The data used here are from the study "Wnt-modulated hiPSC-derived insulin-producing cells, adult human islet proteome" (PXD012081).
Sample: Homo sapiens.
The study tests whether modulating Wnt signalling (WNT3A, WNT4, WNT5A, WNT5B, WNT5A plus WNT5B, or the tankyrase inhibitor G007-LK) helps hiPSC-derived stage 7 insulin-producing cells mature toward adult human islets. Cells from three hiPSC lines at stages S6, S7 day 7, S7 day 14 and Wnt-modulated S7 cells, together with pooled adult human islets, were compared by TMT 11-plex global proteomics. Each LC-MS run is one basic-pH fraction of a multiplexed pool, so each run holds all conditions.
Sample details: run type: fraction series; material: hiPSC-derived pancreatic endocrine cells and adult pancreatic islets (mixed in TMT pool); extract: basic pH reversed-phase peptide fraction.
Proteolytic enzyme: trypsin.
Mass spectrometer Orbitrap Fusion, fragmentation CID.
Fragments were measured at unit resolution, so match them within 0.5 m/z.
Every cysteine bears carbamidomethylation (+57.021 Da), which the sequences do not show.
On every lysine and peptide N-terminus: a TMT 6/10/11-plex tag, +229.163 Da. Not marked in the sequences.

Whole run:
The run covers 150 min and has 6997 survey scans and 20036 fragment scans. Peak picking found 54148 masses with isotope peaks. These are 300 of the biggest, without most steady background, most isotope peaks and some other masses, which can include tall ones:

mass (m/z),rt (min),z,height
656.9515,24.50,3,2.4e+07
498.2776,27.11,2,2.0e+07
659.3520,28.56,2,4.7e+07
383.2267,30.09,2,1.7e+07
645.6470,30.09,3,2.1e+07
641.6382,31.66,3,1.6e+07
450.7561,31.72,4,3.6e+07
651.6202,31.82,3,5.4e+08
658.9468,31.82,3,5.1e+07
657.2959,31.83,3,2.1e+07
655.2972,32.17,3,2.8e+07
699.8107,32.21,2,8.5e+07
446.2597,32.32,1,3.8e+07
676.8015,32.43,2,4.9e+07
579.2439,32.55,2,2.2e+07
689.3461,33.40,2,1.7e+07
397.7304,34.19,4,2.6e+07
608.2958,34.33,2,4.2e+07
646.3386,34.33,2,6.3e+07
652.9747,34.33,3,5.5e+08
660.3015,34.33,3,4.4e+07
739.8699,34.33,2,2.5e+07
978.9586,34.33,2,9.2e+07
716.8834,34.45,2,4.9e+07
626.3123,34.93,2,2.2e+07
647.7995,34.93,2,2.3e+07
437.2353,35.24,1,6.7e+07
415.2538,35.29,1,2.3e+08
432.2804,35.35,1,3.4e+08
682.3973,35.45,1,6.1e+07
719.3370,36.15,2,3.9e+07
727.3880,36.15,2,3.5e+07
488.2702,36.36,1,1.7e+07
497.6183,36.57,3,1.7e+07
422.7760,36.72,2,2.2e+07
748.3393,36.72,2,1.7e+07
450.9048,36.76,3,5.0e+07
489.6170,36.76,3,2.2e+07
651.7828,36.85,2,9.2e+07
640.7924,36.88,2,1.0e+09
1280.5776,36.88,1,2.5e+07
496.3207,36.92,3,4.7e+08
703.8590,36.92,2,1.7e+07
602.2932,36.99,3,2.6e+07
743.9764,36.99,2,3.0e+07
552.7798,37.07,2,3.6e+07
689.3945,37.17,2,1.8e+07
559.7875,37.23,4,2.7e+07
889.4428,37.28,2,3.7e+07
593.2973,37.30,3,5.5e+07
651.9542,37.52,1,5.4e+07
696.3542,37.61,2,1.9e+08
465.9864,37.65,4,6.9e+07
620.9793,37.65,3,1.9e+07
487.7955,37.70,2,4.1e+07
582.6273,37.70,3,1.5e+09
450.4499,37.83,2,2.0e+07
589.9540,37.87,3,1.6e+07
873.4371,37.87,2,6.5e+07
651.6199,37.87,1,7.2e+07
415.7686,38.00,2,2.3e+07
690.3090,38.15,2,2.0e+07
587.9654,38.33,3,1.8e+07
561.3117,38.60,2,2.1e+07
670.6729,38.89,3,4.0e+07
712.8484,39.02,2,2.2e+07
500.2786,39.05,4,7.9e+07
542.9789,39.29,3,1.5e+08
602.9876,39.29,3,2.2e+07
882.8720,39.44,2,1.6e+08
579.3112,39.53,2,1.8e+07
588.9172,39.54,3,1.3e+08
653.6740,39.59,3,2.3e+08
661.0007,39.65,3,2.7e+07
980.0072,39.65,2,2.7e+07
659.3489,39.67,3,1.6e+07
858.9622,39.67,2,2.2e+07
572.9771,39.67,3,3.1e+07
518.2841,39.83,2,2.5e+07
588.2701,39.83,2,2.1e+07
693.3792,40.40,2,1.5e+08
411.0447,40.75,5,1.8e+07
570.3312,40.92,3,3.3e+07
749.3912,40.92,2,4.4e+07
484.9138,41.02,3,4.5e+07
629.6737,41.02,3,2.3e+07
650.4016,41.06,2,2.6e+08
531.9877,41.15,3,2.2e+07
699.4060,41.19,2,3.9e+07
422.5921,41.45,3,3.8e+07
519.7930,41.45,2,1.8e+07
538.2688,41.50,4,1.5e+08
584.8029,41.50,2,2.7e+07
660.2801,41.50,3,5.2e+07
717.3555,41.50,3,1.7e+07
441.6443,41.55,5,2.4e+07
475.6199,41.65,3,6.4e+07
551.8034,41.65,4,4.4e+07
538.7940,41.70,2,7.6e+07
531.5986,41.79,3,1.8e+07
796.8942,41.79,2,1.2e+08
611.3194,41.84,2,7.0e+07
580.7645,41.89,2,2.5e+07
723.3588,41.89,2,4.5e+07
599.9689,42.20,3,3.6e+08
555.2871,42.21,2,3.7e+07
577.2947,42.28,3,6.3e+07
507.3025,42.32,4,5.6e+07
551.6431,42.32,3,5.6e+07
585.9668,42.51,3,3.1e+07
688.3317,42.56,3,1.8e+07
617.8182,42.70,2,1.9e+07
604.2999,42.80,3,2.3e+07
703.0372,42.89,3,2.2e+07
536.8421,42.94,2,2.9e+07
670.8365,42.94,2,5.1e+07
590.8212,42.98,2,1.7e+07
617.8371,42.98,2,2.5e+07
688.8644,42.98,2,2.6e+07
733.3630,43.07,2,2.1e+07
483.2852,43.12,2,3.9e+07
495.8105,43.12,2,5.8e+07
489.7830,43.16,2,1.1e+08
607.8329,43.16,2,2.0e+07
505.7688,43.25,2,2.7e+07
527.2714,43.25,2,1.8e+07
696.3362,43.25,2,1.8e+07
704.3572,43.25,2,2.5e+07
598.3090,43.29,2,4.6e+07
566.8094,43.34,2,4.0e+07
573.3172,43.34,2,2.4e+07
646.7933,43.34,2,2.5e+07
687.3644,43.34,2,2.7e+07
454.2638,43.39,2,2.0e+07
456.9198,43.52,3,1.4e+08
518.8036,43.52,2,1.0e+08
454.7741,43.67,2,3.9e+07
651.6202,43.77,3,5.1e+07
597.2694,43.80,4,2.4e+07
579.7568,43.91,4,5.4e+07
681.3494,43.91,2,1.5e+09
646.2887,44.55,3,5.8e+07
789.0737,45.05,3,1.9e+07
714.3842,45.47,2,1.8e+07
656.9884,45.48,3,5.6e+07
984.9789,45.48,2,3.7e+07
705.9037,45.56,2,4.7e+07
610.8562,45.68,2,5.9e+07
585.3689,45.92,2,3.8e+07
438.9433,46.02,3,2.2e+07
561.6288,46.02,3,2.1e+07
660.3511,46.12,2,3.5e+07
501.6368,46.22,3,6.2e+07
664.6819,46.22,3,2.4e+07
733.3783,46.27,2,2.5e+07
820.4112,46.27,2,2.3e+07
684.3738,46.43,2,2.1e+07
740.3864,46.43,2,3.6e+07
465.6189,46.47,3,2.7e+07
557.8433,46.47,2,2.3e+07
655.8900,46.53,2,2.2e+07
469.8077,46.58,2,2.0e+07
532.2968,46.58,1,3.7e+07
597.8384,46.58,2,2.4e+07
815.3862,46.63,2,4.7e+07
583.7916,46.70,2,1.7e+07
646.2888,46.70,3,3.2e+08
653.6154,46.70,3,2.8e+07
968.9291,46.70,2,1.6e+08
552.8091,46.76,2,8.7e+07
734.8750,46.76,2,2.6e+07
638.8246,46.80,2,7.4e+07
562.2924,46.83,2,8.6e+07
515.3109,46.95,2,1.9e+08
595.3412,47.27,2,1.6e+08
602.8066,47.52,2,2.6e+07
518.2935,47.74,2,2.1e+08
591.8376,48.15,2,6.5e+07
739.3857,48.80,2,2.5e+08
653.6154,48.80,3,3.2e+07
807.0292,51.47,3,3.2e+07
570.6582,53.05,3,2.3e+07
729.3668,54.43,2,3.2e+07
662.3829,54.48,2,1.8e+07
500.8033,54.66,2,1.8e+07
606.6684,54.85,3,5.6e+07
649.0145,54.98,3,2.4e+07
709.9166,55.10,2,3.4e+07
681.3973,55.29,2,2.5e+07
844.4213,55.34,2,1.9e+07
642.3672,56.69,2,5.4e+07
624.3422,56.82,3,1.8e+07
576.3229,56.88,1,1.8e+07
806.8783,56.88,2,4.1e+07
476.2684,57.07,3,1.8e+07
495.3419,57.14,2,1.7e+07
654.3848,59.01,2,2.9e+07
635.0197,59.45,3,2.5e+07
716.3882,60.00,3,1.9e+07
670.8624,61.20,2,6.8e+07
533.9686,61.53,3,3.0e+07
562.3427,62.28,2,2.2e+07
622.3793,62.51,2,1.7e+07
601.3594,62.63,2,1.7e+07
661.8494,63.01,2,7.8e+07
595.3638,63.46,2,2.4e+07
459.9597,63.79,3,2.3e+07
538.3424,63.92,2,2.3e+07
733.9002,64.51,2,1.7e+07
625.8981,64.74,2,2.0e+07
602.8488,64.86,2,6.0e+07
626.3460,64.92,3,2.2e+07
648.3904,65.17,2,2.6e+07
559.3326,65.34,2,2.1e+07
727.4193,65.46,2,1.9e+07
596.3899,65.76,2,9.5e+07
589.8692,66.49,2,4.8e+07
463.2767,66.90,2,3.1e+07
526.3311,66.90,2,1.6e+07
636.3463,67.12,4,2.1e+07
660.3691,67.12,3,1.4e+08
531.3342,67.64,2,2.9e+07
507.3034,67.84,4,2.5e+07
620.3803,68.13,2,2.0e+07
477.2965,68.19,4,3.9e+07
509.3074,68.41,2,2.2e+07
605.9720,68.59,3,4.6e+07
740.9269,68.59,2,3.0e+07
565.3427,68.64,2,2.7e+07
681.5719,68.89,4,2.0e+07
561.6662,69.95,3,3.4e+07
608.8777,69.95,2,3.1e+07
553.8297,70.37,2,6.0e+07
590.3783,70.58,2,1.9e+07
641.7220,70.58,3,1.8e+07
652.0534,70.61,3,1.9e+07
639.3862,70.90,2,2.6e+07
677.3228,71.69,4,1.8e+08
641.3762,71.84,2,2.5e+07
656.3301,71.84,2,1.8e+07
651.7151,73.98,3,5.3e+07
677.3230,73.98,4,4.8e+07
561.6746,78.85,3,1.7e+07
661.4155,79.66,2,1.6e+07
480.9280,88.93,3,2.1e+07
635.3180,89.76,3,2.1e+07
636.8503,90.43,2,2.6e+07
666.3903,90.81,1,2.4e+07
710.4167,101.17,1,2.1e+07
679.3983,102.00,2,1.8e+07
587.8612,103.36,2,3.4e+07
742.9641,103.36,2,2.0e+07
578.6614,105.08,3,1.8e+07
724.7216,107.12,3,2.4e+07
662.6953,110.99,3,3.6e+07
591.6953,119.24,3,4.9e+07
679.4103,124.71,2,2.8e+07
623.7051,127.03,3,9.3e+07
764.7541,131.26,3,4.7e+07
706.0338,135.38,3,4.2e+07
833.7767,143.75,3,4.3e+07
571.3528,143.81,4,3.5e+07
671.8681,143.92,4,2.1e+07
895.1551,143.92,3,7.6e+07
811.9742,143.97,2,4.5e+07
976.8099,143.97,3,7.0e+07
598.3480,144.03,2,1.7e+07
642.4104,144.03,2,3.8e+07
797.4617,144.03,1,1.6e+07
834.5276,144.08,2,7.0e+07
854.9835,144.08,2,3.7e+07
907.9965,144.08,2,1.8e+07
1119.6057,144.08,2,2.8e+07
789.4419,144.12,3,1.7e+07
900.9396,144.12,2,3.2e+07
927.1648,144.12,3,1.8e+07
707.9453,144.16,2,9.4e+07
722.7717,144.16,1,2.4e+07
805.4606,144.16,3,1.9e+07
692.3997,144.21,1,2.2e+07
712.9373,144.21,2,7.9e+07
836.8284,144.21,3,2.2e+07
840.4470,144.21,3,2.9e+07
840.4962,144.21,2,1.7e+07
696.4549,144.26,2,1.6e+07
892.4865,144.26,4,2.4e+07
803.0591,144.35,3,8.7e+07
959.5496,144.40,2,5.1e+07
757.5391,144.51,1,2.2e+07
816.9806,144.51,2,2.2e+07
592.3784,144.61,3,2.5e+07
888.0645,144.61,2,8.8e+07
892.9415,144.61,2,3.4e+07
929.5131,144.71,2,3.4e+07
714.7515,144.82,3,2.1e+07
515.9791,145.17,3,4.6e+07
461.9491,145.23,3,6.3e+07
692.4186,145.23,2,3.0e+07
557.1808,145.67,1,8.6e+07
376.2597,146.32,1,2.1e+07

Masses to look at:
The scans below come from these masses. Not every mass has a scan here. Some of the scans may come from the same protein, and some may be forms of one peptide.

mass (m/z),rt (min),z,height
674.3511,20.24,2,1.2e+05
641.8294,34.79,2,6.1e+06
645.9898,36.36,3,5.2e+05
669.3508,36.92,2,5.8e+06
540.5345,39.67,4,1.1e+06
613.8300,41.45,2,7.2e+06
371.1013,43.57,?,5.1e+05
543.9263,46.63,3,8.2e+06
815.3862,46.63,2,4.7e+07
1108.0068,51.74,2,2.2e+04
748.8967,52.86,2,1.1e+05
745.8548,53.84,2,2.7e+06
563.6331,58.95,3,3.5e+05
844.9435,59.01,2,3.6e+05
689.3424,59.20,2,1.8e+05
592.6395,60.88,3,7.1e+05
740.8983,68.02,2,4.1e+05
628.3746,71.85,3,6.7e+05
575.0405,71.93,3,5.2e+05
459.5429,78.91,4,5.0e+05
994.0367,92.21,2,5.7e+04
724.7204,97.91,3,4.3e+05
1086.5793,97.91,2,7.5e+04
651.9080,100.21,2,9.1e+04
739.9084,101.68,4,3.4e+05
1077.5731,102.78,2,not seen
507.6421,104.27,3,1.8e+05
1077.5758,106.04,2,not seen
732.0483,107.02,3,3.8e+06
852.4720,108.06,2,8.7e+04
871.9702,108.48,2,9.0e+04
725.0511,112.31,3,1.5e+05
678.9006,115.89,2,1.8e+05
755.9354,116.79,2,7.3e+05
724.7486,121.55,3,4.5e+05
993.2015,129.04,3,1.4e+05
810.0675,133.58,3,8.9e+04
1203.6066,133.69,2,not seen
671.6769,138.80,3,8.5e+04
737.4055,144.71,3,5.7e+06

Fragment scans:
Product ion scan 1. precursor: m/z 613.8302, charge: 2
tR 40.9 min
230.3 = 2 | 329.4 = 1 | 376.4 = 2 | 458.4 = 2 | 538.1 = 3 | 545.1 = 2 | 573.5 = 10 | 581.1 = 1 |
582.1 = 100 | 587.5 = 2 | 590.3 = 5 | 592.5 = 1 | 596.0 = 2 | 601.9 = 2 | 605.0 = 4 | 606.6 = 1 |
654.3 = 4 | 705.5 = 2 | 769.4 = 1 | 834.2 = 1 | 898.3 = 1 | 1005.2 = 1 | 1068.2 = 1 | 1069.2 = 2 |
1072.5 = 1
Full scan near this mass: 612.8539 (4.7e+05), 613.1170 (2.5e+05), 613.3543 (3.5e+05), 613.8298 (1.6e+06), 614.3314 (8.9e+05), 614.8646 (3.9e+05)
Best match: none found

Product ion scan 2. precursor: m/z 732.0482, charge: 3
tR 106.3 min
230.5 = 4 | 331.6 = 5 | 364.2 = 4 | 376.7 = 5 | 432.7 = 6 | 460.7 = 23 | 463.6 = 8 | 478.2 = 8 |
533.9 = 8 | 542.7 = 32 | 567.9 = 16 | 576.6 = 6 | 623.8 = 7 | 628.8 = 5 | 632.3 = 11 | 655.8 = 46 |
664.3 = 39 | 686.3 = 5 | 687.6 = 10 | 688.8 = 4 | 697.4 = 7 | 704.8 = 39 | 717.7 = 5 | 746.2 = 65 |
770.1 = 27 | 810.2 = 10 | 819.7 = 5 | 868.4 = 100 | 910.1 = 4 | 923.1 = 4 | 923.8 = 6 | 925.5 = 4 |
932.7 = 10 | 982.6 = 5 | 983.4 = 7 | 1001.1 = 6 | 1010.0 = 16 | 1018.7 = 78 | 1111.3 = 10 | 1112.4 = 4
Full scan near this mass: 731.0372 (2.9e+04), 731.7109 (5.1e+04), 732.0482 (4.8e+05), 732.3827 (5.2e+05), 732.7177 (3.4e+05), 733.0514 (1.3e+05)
Best match: TEPVPDQDELDQLSK plus a sodium ion in place of a proton (+21.982 Da), site not determined
Reliability: highly likely
Fragment assignments: b(1) (331.6), b(2) (460.7), y(2) (463.6), y(7)^2 (542.7), y(3) (576.6), y(9)^2 (664.3), y(4)-17 (687.6), y(4) (704.8), b(11)^2 (746.2), y(11)^2 (770.1), b(12)^2 (810.2), y(13)^2 (868.4), b(14)^2 (910.1), y(14)-18^2 (923.8), y(6) or y(14)^2 (932.7)

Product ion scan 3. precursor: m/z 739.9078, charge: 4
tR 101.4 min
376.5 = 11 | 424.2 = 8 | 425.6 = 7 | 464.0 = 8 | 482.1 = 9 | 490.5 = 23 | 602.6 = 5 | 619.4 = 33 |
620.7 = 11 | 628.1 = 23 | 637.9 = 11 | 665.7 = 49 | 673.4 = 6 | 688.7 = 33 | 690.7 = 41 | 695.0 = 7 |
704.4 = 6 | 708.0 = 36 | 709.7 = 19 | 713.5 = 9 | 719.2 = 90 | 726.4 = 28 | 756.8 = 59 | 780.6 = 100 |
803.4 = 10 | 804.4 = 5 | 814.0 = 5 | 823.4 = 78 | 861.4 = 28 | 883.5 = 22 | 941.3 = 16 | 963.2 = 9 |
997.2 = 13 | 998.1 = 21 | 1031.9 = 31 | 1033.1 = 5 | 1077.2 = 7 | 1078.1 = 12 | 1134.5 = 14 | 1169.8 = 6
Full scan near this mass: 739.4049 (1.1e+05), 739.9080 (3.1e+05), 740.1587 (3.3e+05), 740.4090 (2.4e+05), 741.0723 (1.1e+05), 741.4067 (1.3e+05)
Best match: KVDKN(deam)DEAEYICIAENK
Reliability: highly likely
Fragment assignments: y(1) (376.5), y(2) (490.5), y(3)-17 (602.6), y(3) (619.4), y(8)^2 (620.7), b(10)^3 (628.1), b(11)^3 (665.7), y(4) (690.7), b(6)^2 (695.0), b(12)^3 (719.2), b(13)^3 (756.8), b(14)^3 (780.6), b(15)^3 (823.4), b(16)^3 (861.4), b(10)^2 (941.3), b(13)^2 (1134.5), b(14)^2 (1169.8)

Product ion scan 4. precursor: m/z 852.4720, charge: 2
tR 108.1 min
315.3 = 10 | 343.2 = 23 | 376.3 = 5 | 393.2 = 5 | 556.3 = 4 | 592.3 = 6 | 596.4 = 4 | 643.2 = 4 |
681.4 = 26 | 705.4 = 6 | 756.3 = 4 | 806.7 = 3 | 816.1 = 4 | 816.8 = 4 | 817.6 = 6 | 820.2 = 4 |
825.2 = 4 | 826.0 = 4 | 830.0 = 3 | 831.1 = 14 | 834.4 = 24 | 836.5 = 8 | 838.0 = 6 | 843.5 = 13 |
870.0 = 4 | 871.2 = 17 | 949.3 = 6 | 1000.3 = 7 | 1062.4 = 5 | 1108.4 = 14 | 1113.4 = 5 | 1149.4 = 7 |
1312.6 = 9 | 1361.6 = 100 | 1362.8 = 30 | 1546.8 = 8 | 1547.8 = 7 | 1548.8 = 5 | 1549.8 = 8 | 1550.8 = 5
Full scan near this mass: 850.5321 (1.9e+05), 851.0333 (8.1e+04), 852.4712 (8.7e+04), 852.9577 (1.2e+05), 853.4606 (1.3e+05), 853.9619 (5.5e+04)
Best match: IPGVGSLSQSTICR
Reliability: about even
Fragment assignments: a(1) (315.3), b(1) (343.2), b(4) (596.4), y(13)^2 (681.4), y(7)-17 (834.4), b(7)-17 (836.5), prec-18^2 (843.5), y(10) (1108.4), y(13) (1361.6), y(13)+i (1362.8)

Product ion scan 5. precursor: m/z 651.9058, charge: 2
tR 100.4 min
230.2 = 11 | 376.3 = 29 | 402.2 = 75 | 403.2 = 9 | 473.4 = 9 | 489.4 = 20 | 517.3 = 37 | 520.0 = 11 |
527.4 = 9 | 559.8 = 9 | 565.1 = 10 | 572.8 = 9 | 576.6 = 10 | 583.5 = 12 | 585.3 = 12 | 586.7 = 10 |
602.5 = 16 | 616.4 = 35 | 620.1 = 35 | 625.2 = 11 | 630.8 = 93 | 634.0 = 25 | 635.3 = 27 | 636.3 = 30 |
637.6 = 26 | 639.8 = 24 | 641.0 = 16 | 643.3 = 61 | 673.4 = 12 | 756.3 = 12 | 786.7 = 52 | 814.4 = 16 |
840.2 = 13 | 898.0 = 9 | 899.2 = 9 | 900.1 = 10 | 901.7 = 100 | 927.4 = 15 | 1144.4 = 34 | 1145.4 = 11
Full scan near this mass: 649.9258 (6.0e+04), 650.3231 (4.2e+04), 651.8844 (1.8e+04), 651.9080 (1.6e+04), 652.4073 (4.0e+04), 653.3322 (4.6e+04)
Best match: DGDLALLK
Reliability: almost certain
Fragment assignments: y(1) (376.3), b(2) (402.2), b(2)+i (403.2), y(2) or a(3) (489.4), b(3) (517.3), y(3) (602.5), prec-18^2 (643.3), y(4) (673.4), y(5) (786.7), b(6) (814.4), y(6) (901.7), b(7) (927.4)

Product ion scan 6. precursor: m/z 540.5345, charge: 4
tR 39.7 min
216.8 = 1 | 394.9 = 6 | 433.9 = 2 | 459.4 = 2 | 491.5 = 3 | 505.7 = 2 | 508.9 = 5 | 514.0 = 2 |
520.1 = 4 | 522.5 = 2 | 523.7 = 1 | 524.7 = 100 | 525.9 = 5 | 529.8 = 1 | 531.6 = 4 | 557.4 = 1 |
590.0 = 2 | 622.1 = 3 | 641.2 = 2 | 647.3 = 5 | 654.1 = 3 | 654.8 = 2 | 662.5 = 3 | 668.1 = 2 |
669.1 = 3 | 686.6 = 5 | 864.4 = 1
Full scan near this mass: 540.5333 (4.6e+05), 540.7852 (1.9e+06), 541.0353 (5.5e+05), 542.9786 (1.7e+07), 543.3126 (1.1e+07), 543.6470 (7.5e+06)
Best match: KSM(ox)YEEEINETRR
Reliability: almost certain
Fragment assignments: y(6)^2 (394.9), y(12)^3 (524.7), b(6)^2 (622.1), b(12)^3 (662.5), b(7)^2 (686.6)

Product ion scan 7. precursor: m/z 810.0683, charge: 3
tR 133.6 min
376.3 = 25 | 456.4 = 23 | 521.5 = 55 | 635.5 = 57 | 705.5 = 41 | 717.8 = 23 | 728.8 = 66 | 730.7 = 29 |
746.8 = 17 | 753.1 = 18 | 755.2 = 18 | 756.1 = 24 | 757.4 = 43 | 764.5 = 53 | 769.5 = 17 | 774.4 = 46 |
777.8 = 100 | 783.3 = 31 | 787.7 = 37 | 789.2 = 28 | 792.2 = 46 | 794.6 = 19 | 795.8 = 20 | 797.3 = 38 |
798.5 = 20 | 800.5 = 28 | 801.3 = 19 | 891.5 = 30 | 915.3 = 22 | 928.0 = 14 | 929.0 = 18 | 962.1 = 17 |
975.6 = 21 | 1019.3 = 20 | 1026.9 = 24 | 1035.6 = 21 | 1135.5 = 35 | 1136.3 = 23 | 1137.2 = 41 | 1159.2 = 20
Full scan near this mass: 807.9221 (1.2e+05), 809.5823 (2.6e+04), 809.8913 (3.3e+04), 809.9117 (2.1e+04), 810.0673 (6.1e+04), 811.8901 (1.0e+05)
Best match: ELVNDDEDIDWVQTEK plus a sodium ion in place of a proton (+21.982 Da), site not determined
Reliability: about even
Fragment assignments: y(1) (376.3), y(8)^2 (635.5), b(10)^2 (705.5), y(10)^2 (757.4), b(5) (800.5), y(15)^2 (1035.6)

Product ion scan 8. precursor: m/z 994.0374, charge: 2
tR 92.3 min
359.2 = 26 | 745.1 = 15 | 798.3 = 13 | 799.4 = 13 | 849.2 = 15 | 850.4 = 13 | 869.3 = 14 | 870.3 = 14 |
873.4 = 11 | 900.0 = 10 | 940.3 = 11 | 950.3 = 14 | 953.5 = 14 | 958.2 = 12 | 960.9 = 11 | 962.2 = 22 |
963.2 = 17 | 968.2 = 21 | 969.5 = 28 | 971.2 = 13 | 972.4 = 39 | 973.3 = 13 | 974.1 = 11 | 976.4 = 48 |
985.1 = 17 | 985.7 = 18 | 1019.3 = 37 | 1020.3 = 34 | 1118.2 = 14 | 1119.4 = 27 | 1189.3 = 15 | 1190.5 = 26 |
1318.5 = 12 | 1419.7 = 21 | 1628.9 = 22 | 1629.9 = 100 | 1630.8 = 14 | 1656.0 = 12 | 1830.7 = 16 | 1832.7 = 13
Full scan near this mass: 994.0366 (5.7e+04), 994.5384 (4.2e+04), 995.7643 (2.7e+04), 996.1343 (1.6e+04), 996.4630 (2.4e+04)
Best match: EPLTQAVGLSTQAEGTR
Reliability: highly likely
Fragment assignments: b(1) (359.2), y(7)-17 (745.1), b(5) (798.3), y(8) (849.2), b(6) (869.3), a(7) (940.3), b(7)-18 (950.3), y(9) (962.2), y(9)+i (963.2), b(7) (968.2), prec-18^2 (985.1), y(10) (1019.3), y(11) (1118.2), y(12) (1189.3)

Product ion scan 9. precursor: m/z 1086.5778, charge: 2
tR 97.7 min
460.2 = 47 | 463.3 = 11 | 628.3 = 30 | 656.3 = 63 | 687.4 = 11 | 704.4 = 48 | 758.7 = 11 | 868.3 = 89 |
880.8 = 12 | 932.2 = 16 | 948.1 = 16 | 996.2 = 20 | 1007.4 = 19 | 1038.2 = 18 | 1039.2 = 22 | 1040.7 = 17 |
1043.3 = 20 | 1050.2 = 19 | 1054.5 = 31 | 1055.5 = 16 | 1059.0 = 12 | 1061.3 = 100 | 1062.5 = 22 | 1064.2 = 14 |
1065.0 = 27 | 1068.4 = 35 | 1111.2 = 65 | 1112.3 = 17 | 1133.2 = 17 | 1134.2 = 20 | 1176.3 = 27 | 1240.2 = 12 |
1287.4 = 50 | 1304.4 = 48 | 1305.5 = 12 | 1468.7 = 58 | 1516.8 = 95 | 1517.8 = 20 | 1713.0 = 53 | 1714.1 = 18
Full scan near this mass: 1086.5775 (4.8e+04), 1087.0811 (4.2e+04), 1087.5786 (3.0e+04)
Relative to scan 2, the neutral mass is about 21.98 Da lighter. Recurring here: scan 2's b(2), y(2) and y(4). Moved by the same mass, divided by the ion's charge: that scan's y(11)^2 to 758.7.
Best match: TEPVPDQDELDQLSK
Reliability: almost certain
Fragment assignments: b(2) (460.2), y(2) (463.3), a(4) (628.3), b(4) (656.3), y(4)-17 (687.4), y(4) (704.4), y(11)^2 (758.7), b(6) (868.3), y(6) (932.2), b(7) (996.2), y(7)-18 (1043.3), y(7) (1061.3), y(7)+i (1062.5), b(8) (1111.2), b(8)+i (1112.3), y(8) (1176.3), b(9) (1240.2), y(9) (1304.4), y(9)+i (1305.5), b(11) (1468.7), y(11) (1516.8), y(11)+i (1517.8), y(13) (1713.0), y(13)+i (1714.1)

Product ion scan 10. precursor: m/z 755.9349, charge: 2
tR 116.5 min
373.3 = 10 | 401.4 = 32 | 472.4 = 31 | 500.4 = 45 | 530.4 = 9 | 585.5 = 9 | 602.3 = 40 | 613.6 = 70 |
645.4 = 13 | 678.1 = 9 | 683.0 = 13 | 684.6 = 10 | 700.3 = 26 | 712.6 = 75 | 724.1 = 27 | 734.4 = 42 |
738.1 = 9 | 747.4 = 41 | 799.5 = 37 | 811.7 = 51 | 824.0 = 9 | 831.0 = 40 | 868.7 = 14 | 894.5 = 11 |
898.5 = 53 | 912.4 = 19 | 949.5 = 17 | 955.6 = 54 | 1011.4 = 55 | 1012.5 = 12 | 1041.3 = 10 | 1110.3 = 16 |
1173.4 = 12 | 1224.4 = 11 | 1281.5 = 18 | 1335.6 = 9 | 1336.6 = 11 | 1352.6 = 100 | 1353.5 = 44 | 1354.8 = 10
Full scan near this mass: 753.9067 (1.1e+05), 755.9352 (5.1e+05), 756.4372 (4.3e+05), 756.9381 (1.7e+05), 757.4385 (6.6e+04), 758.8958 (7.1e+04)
Best match: GNVIVVTFNYR
Reliability: almost certain
Fragment assignments: a(2) (373.3), b(2) (401.4), a(3) (472.4), b(3) (500.4), a(4) (585.5), b(4) (613.6), y(5) (700.3), b(5) (712.6), prec-18^2 (747.4), y(6) (799.5), b(6) (811.7), y(7) (898.5), b(7) (912.4), y(8) (1011.4), y(8)+i (1012.5), b(10) (1336.6)

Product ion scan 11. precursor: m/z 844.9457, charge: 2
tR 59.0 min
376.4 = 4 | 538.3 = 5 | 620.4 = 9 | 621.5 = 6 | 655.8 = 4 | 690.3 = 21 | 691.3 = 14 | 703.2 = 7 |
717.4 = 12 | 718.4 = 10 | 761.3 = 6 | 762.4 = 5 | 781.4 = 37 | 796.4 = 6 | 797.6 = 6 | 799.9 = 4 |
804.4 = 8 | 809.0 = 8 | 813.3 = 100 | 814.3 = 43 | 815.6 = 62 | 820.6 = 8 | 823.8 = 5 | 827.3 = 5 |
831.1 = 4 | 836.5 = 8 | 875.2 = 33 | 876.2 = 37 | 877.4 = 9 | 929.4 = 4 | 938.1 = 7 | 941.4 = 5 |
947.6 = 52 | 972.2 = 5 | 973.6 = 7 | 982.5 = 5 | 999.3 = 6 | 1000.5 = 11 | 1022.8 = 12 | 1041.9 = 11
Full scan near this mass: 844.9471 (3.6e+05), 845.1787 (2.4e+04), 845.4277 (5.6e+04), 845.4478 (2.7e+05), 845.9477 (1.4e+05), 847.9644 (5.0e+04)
Best match: CNADANPPPFK
Reliability: almost certain
Fragment assignments: y(1) (376.4), y(3) (620.4), b(4) (690.3), y(4) (717.4), b(5) (761.3), y(5)-18 (796.4), b(6) (875.2), b(7) (972.2), y(7)-17 (982.5)

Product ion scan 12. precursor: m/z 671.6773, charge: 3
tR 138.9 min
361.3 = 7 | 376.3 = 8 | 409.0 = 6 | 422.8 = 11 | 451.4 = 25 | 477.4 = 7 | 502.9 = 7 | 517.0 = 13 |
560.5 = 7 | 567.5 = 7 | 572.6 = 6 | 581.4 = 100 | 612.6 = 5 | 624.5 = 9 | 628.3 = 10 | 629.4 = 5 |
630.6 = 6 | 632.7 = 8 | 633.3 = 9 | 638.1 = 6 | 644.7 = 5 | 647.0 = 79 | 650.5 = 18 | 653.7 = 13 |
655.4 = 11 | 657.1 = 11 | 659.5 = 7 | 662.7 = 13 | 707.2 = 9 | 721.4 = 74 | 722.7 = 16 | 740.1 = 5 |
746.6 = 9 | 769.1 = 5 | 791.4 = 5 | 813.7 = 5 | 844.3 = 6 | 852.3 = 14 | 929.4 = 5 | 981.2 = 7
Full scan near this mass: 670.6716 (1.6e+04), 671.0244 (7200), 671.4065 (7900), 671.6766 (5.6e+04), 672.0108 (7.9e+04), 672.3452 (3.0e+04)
Best match: MAQFHGMEMPFTK
Reliability: almost certain
Fragment assignments: y(1) (376.3), b(5)^2 (422.8), b(6)^2 (451.4), y(2) (477.4), b(7)^2 (517.0), b(3) (560.5), b(8)^2 (581.4), y(3) (624.5), b(9)^2 (647.0), y(9)^2 (653.7), b(4) (707.2), y(4) (721.4), b(11)^2 (769.1), y(11)^2 (791.4), b(5) (844.3), y(5) (852.3)

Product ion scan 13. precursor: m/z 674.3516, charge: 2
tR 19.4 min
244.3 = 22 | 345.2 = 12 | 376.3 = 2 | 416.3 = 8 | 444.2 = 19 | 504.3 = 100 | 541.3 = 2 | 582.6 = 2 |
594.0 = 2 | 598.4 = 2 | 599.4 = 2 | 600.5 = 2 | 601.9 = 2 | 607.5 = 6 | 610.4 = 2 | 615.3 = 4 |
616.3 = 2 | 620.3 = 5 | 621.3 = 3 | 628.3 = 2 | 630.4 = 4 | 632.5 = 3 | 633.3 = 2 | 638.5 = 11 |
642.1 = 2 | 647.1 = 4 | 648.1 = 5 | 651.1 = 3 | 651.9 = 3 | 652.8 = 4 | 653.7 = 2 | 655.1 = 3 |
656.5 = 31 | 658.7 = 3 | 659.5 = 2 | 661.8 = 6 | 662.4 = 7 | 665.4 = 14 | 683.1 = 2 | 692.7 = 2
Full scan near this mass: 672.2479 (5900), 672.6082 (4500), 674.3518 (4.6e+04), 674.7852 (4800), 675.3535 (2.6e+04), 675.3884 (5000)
Best match: unassigned

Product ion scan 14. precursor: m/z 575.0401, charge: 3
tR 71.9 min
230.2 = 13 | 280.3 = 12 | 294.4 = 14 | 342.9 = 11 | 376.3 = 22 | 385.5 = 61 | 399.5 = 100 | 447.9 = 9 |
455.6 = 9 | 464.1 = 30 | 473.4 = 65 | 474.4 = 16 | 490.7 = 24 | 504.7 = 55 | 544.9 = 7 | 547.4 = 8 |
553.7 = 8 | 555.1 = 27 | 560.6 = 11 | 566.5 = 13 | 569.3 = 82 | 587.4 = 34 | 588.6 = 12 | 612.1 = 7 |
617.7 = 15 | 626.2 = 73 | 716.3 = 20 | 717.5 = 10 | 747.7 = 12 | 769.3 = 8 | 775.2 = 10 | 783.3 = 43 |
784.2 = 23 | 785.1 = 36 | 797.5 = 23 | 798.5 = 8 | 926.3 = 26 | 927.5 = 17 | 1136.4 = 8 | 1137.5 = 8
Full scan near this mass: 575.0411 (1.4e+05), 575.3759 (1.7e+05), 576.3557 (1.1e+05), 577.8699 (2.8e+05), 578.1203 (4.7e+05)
Best match: KPIPLENPK
Reliability: almost certain
Fragment assignments: b(1)^2 or y(3)^2 (294.4), b(2)^2 (342.9), y(1) (376.3), b(3)^2 (399.5), b(4)^2 (447.9), y(6)^2 (464.1), y(2) (473.4), y(2)+i (474.4), b(5)^2 (504.7), y(3) or b(1) (587.4), b(7)^2 (626.2), y(4) (716.3), y(4)+i (717.5), a(3) (769.3), b(3) (797.5), b(3)+i (798.5), y(6) (926.3)

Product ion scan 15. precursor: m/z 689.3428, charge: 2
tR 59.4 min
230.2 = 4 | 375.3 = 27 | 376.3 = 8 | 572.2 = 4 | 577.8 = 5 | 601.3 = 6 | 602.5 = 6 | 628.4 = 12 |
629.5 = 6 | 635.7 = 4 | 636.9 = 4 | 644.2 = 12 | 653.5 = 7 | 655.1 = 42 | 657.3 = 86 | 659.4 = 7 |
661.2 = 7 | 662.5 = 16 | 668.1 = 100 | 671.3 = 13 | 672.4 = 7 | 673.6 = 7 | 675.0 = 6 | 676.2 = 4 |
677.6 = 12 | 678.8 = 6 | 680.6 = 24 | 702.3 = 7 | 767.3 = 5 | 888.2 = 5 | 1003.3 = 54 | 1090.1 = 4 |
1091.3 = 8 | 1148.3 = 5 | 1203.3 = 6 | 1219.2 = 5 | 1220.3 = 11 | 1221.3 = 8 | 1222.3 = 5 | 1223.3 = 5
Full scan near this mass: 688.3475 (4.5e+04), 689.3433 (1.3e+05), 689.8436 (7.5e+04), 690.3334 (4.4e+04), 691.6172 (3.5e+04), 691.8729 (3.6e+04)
Best match: GPGCTWDSLR
Reliability: almost certain
Fragment assignments: y(3) (375.3), y(3)+i (376.3), b(4) (601.3), prec-18^2 (680.6), b(5) (702.3), b(6) (888.2), b(7) (1003.3), y(9) (1091.3), b(9) (1203.3)

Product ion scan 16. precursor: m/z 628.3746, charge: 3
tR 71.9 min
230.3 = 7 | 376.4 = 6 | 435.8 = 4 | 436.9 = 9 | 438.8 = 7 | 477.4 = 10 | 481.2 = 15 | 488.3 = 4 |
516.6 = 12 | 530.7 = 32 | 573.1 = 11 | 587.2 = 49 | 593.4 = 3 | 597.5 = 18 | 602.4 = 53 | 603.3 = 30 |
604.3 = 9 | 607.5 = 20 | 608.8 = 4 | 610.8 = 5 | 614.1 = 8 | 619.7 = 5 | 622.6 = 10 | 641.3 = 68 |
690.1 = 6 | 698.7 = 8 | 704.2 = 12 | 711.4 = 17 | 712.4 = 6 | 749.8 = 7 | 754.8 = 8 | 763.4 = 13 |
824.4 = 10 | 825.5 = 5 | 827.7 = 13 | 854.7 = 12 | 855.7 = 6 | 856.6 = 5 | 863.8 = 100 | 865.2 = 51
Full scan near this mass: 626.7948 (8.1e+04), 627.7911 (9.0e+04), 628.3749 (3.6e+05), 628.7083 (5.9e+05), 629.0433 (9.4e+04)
Best match: EEDKVLAYTK
Reliability: almost certain
Fragment assignments: y(1) (376.4), y(2) (477.4), b(4)^2 (481.2), b(2) (488.3), b(5)^2 (530.7), b(6)^2 (587.2), y(7)^2 (641.3), y(8)^2 (698.7), b(8)^2 (704.2), y(4) (711.4), y(4)+i (712.4), y(9)^2 (763.4), y(5) (824.4), y(5)+i (825.5)

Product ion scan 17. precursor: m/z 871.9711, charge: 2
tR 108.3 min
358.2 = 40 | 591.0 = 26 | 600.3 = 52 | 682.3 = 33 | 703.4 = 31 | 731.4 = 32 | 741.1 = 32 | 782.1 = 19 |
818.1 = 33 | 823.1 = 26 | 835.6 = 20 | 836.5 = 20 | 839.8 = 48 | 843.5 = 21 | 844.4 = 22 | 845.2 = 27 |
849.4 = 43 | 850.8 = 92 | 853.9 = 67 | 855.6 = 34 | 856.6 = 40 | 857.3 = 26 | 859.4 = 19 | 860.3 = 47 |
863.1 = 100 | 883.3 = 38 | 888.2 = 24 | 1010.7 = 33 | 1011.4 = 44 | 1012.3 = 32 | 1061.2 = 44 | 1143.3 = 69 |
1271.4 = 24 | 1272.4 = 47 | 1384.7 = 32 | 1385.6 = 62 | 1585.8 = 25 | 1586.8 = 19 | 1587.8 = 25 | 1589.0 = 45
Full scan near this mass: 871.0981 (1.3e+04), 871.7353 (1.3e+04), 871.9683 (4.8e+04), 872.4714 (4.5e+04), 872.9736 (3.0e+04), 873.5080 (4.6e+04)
Best match: QLEMENSPLLSPR
Reliability: almost certain
Fragment assignments: b(1) (358.2), b(3) (600.3), y(6) (682.3), b(4) (731.4), b(5)-17 (843.5), b(5) (860.3), prec-18^2 (863.1), y(8) (883.3), b(7) (1061.2), y(10) (1143.3), b(9) (1271.4), y(11) (1272.4), b(10) (1384.7), y(12) (1385.6)

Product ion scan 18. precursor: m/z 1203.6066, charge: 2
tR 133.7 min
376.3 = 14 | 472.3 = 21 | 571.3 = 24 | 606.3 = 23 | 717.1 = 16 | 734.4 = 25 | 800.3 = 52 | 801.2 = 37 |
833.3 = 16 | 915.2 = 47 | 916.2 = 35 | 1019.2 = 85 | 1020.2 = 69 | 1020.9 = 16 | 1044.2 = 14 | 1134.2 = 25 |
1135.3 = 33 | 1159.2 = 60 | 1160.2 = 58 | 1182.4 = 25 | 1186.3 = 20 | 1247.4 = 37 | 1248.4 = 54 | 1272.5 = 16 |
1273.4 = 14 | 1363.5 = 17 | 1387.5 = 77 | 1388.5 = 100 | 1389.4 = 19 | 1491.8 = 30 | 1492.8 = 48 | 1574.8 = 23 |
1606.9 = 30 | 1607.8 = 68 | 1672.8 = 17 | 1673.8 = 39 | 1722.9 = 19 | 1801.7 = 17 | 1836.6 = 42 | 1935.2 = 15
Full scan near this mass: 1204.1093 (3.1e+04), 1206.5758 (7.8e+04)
Best match: ELVNDDEDIDWVQTEK
Reliability: almost certain
Fragment assignments: y(1) (376.3), b(2) (472.3), b(3) (571.3), y(3) (606.3), y(4)-17 (717.1), y(4) (734.4), b(5) (800.3), y(5) (833.3), b(6) (915.2), b(6)+i (916.2), y(6) (1019.2), y(6)+i (1020.2), b(7) (1044.2), y(7) (1134.2), b(8) (1159.2), y(8) (1247.4), b(9) (1272.5), b(9)+i (1273.4), b(10) (1387.5), y(10) (1491.8), y(11) (1606.9), b(12) (1672.8)

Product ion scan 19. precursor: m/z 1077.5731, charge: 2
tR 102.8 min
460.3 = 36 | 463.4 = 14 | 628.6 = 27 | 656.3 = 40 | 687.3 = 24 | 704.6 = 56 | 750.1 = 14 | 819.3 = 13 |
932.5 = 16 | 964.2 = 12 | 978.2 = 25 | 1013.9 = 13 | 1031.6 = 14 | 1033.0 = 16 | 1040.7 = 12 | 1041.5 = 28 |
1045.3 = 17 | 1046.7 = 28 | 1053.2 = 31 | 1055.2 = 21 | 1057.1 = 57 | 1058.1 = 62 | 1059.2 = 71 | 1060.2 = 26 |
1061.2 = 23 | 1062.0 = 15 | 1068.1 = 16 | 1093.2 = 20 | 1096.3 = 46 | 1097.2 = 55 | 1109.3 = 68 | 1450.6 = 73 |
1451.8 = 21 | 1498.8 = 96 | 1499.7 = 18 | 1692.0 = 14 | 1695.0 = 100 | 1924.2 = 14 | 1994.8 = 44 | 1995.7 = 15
Compared with scan 9, the neutral mass is about 18.01 Da lighter. The peaks in common include that scan's b(2), b(4), y(2), y(4) and y(6). Shifted by that mass, divided by the ion's charge: scan 9's b(11) to 1450.6, y(11) to 1498.8, y(11)^2 to 750.1, y(13) to 1695.0.
Best match: TEPVPD(-h2o)QDELDQLSK
Reliability: more likely than not
Lower-ranked matches: TEPVPDQD(-h2o)ELDQLSK (less likely)
Localization is not certain.
Fragment assignments for the first candidate: b(2) (460.3), y(2) (463.4), b(4) (656.3), y(4)-17 (687.3), y(4) (704.6), y(11)^2 (750.1), y(5) (819.3), y(6) (932.5), b(11) (1450.6), y(11) (1498.8), y(11)+i (1499.7), b(13) (1692.0), y(13) (1695.0)

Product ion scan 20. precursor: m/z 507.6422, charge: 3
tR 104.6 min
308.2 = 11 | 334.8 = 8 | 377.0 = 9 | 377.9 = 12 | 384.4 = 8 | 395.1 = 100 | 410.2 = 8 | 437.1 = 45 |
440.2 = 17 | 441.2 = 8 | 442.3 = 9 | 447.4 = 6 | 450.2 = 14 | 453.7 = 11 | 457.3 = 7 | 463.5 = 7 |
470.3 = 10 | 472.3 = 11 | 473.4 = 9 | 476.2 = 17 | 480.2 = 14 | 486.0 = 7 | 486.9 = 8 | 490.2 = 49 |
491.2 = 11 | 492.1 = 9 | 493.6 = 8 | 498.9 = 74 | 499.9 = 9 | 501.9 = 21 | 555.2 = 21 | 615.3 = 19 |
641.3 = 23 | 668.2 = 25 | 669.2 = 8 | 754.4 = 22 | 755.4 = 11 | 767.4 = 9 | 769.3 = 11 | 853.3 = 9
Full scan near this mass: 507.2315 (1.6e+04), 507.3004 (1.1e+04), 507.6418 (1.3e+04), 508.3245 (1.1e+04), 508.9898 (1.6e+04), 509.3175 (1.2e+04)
Best match: LIQGLVLDHGAR
Reliability: highly likely
Fragment assignments: y(6)^2 (334.8), y(7)^2 (384.4), y(4) (440.2), y(5) (555.2), b(4) (641.3), y(6) (668.2), y(6)+i (669.2), b(5) (754.4), b(5)+i (755.4), y(7) (767.4)

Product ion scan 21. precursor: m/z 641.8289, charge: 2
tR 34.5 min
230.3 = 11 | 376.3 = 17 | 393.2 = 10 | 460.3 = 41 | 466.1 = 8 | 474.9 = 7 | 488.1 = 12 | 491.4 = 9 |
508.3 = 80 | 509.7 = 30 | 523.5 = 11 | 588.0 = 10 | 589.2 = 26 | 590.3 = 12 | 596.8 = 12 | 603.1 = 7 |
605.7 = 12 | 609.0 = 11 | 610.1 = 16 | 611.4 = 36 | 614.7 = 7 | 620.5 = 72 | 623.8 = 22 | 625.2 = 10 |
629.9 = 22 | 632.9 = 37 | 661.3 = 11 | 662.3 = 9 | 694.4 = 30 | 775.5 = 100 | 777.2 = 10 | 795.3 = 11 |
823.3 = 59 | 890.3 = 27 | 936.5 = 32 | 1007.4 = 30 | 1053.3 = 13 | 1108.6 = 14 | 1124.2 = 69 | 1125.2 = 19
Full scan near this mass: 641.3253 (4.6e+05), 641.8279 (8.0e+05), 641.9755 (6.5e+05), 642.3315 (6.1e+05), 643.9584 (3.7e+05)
Best match: YDGEEIATR
Reliability: almost certain
Fragment assignments: b(1) (393.2), y(4) (460.3), b(2) (508.3), y(5) (589.2), y(5)+i (590.3), prec-18^2 (632.9), b(4) (694.4), y(7) (775.5), b(5) (823.3), y(8) (890.3), b(6) (936.5), b(7) (1007.4), b(8) (1108.6)

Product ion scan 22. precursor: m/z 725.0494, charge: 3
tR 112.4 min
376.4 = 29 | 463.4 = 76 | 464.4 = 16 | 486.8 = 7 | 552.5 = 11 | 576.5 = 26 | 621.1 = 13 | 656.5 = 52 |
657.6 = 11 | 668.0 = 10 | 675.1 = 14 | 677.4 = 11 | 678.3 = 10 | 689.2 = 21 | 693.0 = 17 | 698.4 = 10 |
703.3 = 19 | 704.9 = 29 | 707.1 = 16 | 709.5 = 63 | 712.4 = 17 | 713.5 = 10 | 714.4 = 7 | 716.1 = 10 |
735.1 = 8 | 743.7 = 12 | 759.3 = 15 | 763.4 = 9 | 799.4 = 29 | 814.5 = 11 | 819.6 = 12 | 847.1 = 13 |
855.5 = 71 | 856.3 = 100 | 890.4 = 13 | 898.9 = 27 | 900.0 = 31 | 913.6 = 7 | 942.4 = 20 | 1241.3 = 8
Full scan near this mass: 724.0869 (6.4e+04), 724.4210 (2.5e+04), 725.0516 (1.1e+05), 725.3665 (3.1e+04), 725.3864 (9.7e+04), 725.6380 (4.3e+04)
Compared with scan 2, the neutral mass is about 21.00 Da lighter. Shared peaks include scan 2's y(2) and y(3). Moved by the same mass, divided by the ion's charge: scan 2's b(12)^2 to 799.4, y(11)^2 to 759.3.
Best match: TEPVPDQ(deam)DELDQLSK
Reliability: highly likely
Lower-ranked matches: TEPVPDQDELDQLSK isolated at M+1 (less likely)
The 1 Da shift has two readings: isotope or deamidation.
Fragment assignments for the first candidate: y(1) (376.4), y(2) (463.4), y(2)+i (464.4), y(3) (576.5), b(4) (656.5), b(4)+i (657.6), y(11)^2 (759.3), b(12)^2 (799.4), y(5) (819.6), b(13)-18^2 (847.1), b(13)^2 (856.3)

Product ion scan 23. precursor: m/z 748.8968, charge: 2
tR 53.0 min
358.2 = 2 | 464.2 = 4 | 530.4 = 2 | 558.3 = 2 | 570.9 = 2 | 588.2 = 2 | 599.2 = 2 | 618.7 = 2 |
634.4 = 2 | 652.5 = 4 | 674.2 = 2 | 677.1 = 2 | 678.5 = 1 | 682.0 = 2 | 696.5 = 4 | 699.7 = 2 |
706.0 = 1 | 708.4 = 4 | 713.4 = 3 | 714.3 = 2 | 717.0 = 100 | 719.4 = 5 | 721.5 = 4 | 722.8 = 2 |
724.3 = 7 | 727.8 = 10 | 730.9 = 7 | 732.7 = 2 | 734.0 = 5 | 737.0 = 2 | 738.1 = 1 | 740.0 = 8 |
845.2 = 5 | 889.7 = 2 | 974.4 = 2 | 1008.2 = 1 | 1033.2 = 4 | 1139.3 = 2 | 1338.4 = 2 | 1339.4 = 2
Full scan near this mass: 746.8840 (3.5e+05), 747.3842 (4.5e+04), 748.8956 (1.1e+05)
Best match: QLQMDEM(ox)K
Reliability: highly likely
Fragment assignments: y(3) (652.5), b(4)-17 (713.4), b(4)-17+i (714.3), prec-18^2 (740.0), b(5) (845.2), b(6) (974.4)

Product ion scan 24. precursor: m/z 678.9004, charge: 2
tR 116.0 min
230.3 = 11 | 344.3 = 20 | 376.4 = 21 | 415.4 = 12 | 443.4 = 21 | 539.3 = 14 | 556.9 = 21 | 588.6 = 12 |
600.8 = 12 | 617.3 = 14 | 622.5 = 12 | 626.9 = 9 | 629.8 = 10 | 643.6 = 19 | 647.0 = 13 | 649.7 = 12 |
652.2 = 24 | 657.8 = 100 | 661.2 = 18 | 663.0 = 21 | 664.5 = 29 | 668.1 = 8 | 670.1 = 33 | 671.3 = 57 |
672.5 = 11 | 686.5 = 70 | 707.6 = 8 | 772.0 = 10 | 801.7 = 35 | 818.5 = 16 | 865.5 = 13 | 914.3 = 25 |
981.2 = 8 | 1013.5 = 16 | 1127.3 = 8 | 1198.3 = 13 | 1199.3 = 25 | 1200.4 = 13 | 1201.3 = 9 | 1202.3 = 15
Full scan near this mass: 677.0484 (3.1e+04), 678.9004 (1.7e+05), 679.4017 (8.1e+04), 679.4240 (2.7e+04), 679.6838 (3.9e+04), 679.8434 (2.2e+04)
Best match: NVLDFYK
Reliability: almost certain
Fragment assignments: b(1) (344.3), y(1) (376.4), a(2) (415.4), b(2) (443.4), y(2) or b(3)-17 (539.3), prec-18^2 (670.1), b(4) (671.3), b(4)+i (672.5), y(3) (686.5), y(4) (801.7), b(5) (818.5), y(6) (1013.5)

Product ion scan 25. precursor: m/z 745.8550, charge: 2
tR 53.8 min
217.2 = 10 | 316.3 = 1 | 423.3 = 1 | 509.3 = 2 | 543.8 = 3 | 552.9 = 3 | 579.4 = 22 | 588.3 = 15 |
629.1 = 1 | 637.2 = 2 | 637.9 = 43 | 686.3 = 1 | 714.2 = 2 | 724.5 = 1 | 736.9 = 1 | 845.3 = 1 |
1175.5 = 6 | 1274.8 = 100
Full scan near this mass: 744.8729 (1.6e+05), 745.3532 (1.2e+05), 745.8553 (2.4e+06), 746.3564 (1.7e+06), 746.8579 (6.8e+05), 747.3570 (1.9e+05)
Best match: TGDPNMGDSAVPT
Reliability: highly likely
Fragment assignments: y(2) (217.2), y(3) (316.3), b(5) (714.2), b(10) (1175.5), b(11) (1274.8)

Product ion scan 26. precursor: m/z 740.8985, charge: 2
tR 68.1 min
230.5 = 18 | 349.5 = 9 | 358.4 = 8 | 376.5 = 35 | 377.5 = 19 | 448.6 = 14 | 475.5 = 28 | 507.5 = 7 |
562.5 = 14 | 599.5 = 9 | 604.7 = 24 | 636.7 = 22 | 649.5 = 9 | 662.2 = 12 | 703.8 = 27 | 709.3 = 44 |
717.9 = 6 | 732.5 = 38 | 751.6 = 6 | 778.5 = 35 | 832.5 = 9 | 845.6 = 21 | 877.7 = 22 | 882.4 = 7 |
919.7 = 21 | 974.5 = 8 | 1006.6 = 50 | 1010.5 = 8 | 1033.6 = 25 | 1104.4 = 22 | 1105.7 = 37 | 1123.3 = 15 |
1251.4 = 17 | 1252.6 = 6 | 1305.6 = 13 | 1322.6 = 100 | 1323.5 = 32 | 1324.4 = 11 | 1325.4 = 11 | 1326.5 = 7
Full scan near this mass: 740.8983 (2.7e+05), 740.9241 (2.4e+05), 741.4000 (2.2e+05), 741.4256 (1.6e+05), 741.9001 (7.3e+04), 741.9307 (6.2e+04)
Relative to scan 23, the neutral mass is about 16.00 Da lighter. Shared peaks include that scan's b(5) and b(6). Moved by the same mass: scan 23's y(3) to 636.7.
Best match: QLQMDEMK
Reliability: almost certain
Fragment assignments: y(1) or y(4)^2 (376.5), y(2) (507.5), y(7)^2 (562.5), b(3) (599.5), y(3) (636.7), y(4) (751.6), b(5) (845.6), y(5) (882.4), b(6) (974.5), y(6) (1010.5), b(7) (1105.7)

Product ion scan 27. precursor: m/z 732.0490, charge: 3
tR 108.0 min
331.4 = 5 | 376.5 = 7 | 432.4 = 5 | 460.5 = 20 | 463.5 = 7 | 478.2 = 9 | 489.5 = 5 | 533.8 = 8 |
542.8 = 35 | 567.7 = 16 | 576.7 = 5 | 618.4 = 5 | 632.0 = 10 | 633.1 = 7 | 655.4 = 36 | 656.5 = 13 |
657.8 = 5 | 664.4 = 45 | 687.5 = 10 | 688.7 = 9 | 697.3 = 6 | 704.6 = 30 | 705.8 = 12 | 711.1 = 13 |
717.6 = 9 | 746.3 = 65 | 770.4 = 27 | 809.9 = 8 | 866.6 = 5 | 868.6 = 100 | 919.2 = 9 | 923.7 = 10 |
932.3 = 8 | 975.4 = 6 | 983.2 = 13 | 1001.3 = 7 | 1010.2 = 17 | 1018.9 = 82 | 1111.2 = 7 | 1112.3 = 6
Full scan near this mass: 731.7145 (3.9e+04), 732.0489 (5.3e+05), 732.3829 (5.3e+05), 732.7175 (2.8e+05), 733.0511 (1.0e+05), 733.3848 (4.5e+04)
Best match: not identified

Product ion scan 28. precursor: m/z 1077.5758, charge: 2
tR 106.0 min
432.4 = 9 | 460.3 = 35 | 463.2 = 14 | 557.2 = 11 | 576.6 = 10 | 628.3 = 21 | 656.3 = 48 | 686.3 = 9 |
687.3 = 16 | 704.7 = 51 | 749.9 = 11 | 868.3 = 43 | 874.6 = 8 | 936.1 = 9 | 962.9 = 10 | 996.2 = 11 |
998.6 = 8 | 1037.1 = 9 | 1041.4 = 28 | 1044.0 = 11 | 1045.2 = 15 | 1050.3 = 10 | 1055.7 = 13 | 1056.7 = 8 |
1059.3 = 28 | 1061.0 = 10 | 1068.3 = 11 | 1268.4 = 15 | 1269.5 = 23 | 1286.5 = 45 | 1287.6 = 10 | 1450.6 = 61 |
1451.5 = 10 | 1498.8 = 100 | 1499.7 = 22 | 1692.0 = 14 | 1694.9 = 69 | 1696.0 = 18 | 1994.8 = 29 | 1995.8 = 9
Compared with scan 9, this peptide measures about 18.00 Da lighter. Shared peaks include that scan's b(2), b(4), b(6), y(2) and y(4). Shifted by that mass, divided by the ion's charge: that scan's b(11) to 1450.6, y(9) to 1286.5, y(11) to 1498.8, y(11)^2 to 749.9, y(13) to 1694.9.
Best match: TEPVPDQDELD(-h2o)QLSK
Reliability: about even
Lower-ranked matches: TEPVPDQD(-h2o)ELDQLSK (less likely); TEPVPDQDE(-h2o)LDQLSK (less likely)
Localization is not certain.
Fragment assignments for the first candidate: a(2) (432.4), b(2) (460.3), y(2) (463.2), b(3) (557.2), y(3) (576.6), a(4) (628.3), b(4) (656.3), y(4)-18 (686.3), y(4)-17 (687.3), y(4) (704.7), y(11)^2 (749.9), b(6) (868.3), prec-18^2 (1068.3), y(9) (1286.5), y(9)+i (1287.6), b(11) (1450.6), b(11)+i (1451.5), y(11) (1498.8), y(11)+i (1499.7), b(13) (1692.0), y(13) (1694.9), y(13)+i (1696.0)

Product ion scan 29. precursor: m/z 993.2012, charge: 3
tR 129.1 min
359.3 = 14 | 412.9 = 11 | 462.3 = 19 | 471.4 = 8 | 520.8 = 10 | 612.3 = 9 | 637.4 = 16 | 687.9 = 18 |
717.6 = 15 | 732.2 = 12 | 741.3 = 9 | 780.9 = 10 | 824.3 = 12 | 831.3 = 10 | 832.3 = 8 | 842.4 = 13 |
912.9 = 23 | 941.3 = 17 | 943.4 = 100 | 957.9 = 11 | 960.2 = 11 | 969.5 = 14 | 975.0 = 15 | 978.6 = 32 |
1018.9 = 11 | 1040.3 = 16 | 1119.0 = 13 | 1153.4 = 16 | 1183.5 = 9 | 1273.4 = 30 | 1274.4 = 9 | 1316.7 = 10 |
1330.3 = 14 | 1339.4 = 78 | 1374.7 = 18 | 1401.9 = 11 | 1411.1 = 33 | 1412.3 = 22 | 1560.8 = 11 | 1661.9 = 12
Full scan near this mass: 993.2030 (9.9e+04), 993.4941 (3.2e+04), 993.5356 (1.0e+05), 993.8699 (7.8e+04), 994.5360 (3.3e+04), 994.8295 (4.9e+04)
Best match: APTIETVVLYTGETPSEQDQGKR
Reliability: almost certain
Fragment assignments: y(4)^2 (359.3), y(12)^3 or b(8)^2 (520.8), b(4) (612.3), y(9)^2 (637.4), y(10)^2 (687.9), b(5) (741.3), y(12)^2 (780.9), b(6)-18 (824.3), y(13)^2 (831.3), b(6) (842.4), y(14)^2 (912.9), b(7) (941.3), y(6)-17 (943.4), y(6) or y(15)-18^2 (960.2), y(15)^2 (969.5), y(16)^2 (1018.9), b(8) (1040.3), y(18)^2 (1119.0), b(9) (1153.4), y(19)^2 (1183.5), y(9) (1273.4), y(9)+i (1274.4), b(10) (1316.7), y(22)-18^2 (1330.3), y(22)^2 (1339.4), y(10) (1374.7), b(22)^2 (1401.9), y(12) (1560.8), y(13) (1661.9)

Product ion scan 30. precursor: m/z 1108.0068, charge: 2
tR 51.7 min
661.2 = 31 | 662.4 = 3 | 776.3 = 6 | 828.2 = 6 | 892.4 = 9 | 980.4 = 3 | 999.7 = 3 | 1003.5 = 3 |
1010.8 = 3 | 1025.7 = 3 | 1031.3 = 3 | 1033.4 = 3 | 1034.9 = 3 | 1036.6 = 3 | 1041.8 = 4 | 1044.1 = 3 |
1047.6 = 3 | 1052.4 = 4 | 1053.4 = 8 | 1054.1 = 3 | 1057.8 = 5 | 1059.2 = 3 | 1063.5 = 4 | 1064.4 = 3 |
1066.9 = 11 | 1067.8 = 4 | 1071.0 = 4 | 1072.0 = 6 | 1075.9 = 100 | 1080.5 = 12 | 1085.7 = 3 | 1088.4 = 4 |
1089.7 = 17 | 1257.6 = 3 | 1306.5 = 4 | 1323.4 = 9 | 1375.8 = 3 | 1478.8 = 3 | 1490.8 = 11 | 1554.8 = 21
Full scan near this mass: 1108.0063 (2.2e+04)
Best match: M(ox)AETVDTSEMVN(deam)GATEQR
Reliability: about even
Fragment assignments: y(6) (661.2), y(7) (776.3), b(6) (892.4), a(8) (1052.4), b(8) (1080.5), y(12)-17 (1306.5), y(12) (1323.4), b(12) (1554.8)

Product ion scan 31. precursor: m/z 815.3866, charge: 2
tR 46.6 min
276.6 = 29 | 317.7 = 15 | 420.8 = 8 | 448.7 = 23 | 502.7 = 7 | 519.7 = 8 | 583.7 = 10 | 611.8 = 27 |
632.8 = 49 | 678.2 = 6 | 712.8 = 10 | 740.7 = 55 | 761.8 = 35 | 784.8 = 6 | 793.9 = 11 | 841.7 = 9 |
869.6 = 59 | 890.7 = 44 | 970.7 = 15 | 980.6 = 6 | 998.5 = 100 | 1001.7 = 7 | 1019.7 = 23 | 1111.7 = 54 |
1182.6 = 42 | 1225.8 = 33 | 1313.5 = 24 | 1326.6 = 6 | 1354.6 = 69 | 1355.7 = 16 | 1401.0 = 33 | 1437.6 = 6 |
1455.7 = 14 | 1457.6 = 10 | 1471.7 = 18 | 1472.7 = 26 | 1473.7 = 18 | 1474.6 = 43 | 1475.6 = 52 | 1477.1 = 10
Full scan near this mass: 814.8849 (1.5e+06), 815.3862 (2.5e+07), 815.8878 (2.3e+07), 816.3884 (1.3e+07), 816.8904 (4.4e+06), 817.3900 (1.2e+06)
Best match: SMYEEEINETR
Reliability: almost certain
Fragment assignments: y(2) (276.6), y(4) (519.7), b(3) (611.8), y(5) (632.8), b(4) (740.7), y(6) (761.8), b(5) (869.6), y(7) (890.7), a(6) (970.7), b(6)-18 (980.6), b(6) (998.5), y(8)-18 (1001.7), y(8) (1019.7), b(7) (1111.7), y(9) (1182.6), b(8) (1225.8), y(10) (1313.5), b(9) (1354.6), b(9)+i (1355.7), b(10)-18 (1437.6), b(10) (1455.7)

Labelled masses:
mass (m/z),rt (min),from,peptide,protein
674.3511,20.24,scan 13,unknown,-
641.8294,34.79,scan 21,YDGEEIATR,CEL
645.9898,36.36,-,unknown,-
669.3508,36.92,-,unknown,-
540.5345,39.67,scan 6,KSM(ox)YEEEINETRR,LMNB1
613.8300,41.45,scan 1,unknown,-
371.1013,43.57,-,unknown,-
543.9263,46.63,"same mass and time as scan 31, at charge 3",SMYEEEINETR,LMNB1
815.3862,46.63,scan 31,SMYEEEINETR,LMNB1
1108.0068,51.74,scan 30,M(ox)AETVDTSEMVN(deam)GATEQR (uncertain),"SPTBN1, if the peptide is right"
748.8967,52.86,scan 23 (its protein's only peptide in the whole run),QLQMDEM(ox)K,OPTN (rests on one peptide)
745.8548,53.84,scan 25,TGDPNMGDSAVPT,CEL
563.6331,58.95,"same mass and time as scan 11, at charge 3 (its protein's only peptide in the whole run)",CNADANPPPFK,NECTIN3 (rests on one peptide)
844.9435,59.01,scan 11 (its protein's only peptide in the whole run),CNADANPPPFK,NECTIN3 (rests on one peptide)
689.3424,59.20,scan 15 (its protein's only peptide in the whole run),GPGCTWDSLR,TARBP2 (rests on one peptide)
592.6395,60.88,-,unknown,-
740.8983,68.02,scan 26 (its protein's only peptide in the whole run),QLQMDEMK,OPTN (rests on one peptide)
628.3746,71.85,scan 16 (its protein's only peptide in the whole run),EEDKVLAYTK,SORCS2 (rests on one peptide)
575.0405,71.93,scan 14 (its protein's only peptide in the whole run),KPIPLENPK,NOC3L (rests on one peptide)
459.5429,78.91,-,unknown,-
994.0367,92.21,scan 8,EPLTQAVGLSTQAEGTR,NUP188
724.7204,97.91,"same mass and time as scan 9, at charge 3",TEPVPDQDELDQLSK,CPA1
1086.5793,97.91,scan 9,TEPVPDQDELDQLSK,CPA1
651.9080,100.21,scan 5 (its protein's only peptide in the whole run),DGDLALLK,FMN1 (rests on one peptide)
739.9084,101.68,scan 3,KVDKN(deam)DEAEYICIAENK,NCAM1
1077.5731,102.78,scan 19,TEPVPD(-h2o)QDELDQLSK (site uncertain),CPA1
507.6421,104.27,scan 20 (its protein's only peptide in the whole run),LIQGLVLDHGAR,CCT6B (rests on one peptide)
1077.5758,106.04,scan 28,TEPVPDQDELD(-h2o)QLSK (site uncertain),CPA1
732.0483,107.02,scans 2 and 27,"TEPVPDQDELDQLSK, carrying a sodium ion in place of a proton (+21.982 Da) at an undetermined site",CPA1
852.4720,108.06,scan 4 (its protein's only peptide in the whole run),IPGVGSLSQSTICR (uncertain),"POU4F1 (or a close relative), if the peptide is right (rests on one peptide)"
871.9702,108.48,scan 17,QLEMENSPLLSPR,EPB41L5
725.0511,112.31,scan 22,TEPVPDQ(deam)DELDQLSK,CPA1
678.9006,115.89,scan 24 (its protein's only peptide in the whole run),NVLDFYK,SMG5 (rests on one peptide)
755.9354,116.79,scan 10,GNVIVVTFNYR,CEL
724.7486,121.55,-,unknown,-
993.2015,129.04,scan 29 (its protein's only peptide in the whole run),APTIETVVLYTGETPSEQDQGKR,MRPL32 (rests on one peptide)
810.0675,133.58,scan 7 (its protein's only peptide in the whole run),"ELVNDDEDIDWVQTEK plus a sodium ion in place of a proton (+21.982 Da), site not determined (only a guess)","PRKCI, if the peptide is right (rests on one peptide)"
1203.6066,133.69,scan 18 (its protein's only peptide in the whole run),ELVNDDEDIDWVQTEK,PRKCI (rests on one peptide)
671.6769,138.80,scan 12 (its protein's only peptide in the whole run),MAQFHGMEMPFTK,CHKB (rests on one peptide)
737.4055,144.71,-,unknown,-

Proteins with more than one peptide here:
- Scans 6 and 31: 2 peptides of Lamin-B1 (LMNB1, P20700). These scans cover residues 209-221 of its 586 residues.
- Scans 10, 21 and 25: 3 peptides of Bile salt-activated lipase (CEL, P19835). These scans cover residues 145-164 and 494-506 of its 753 residues.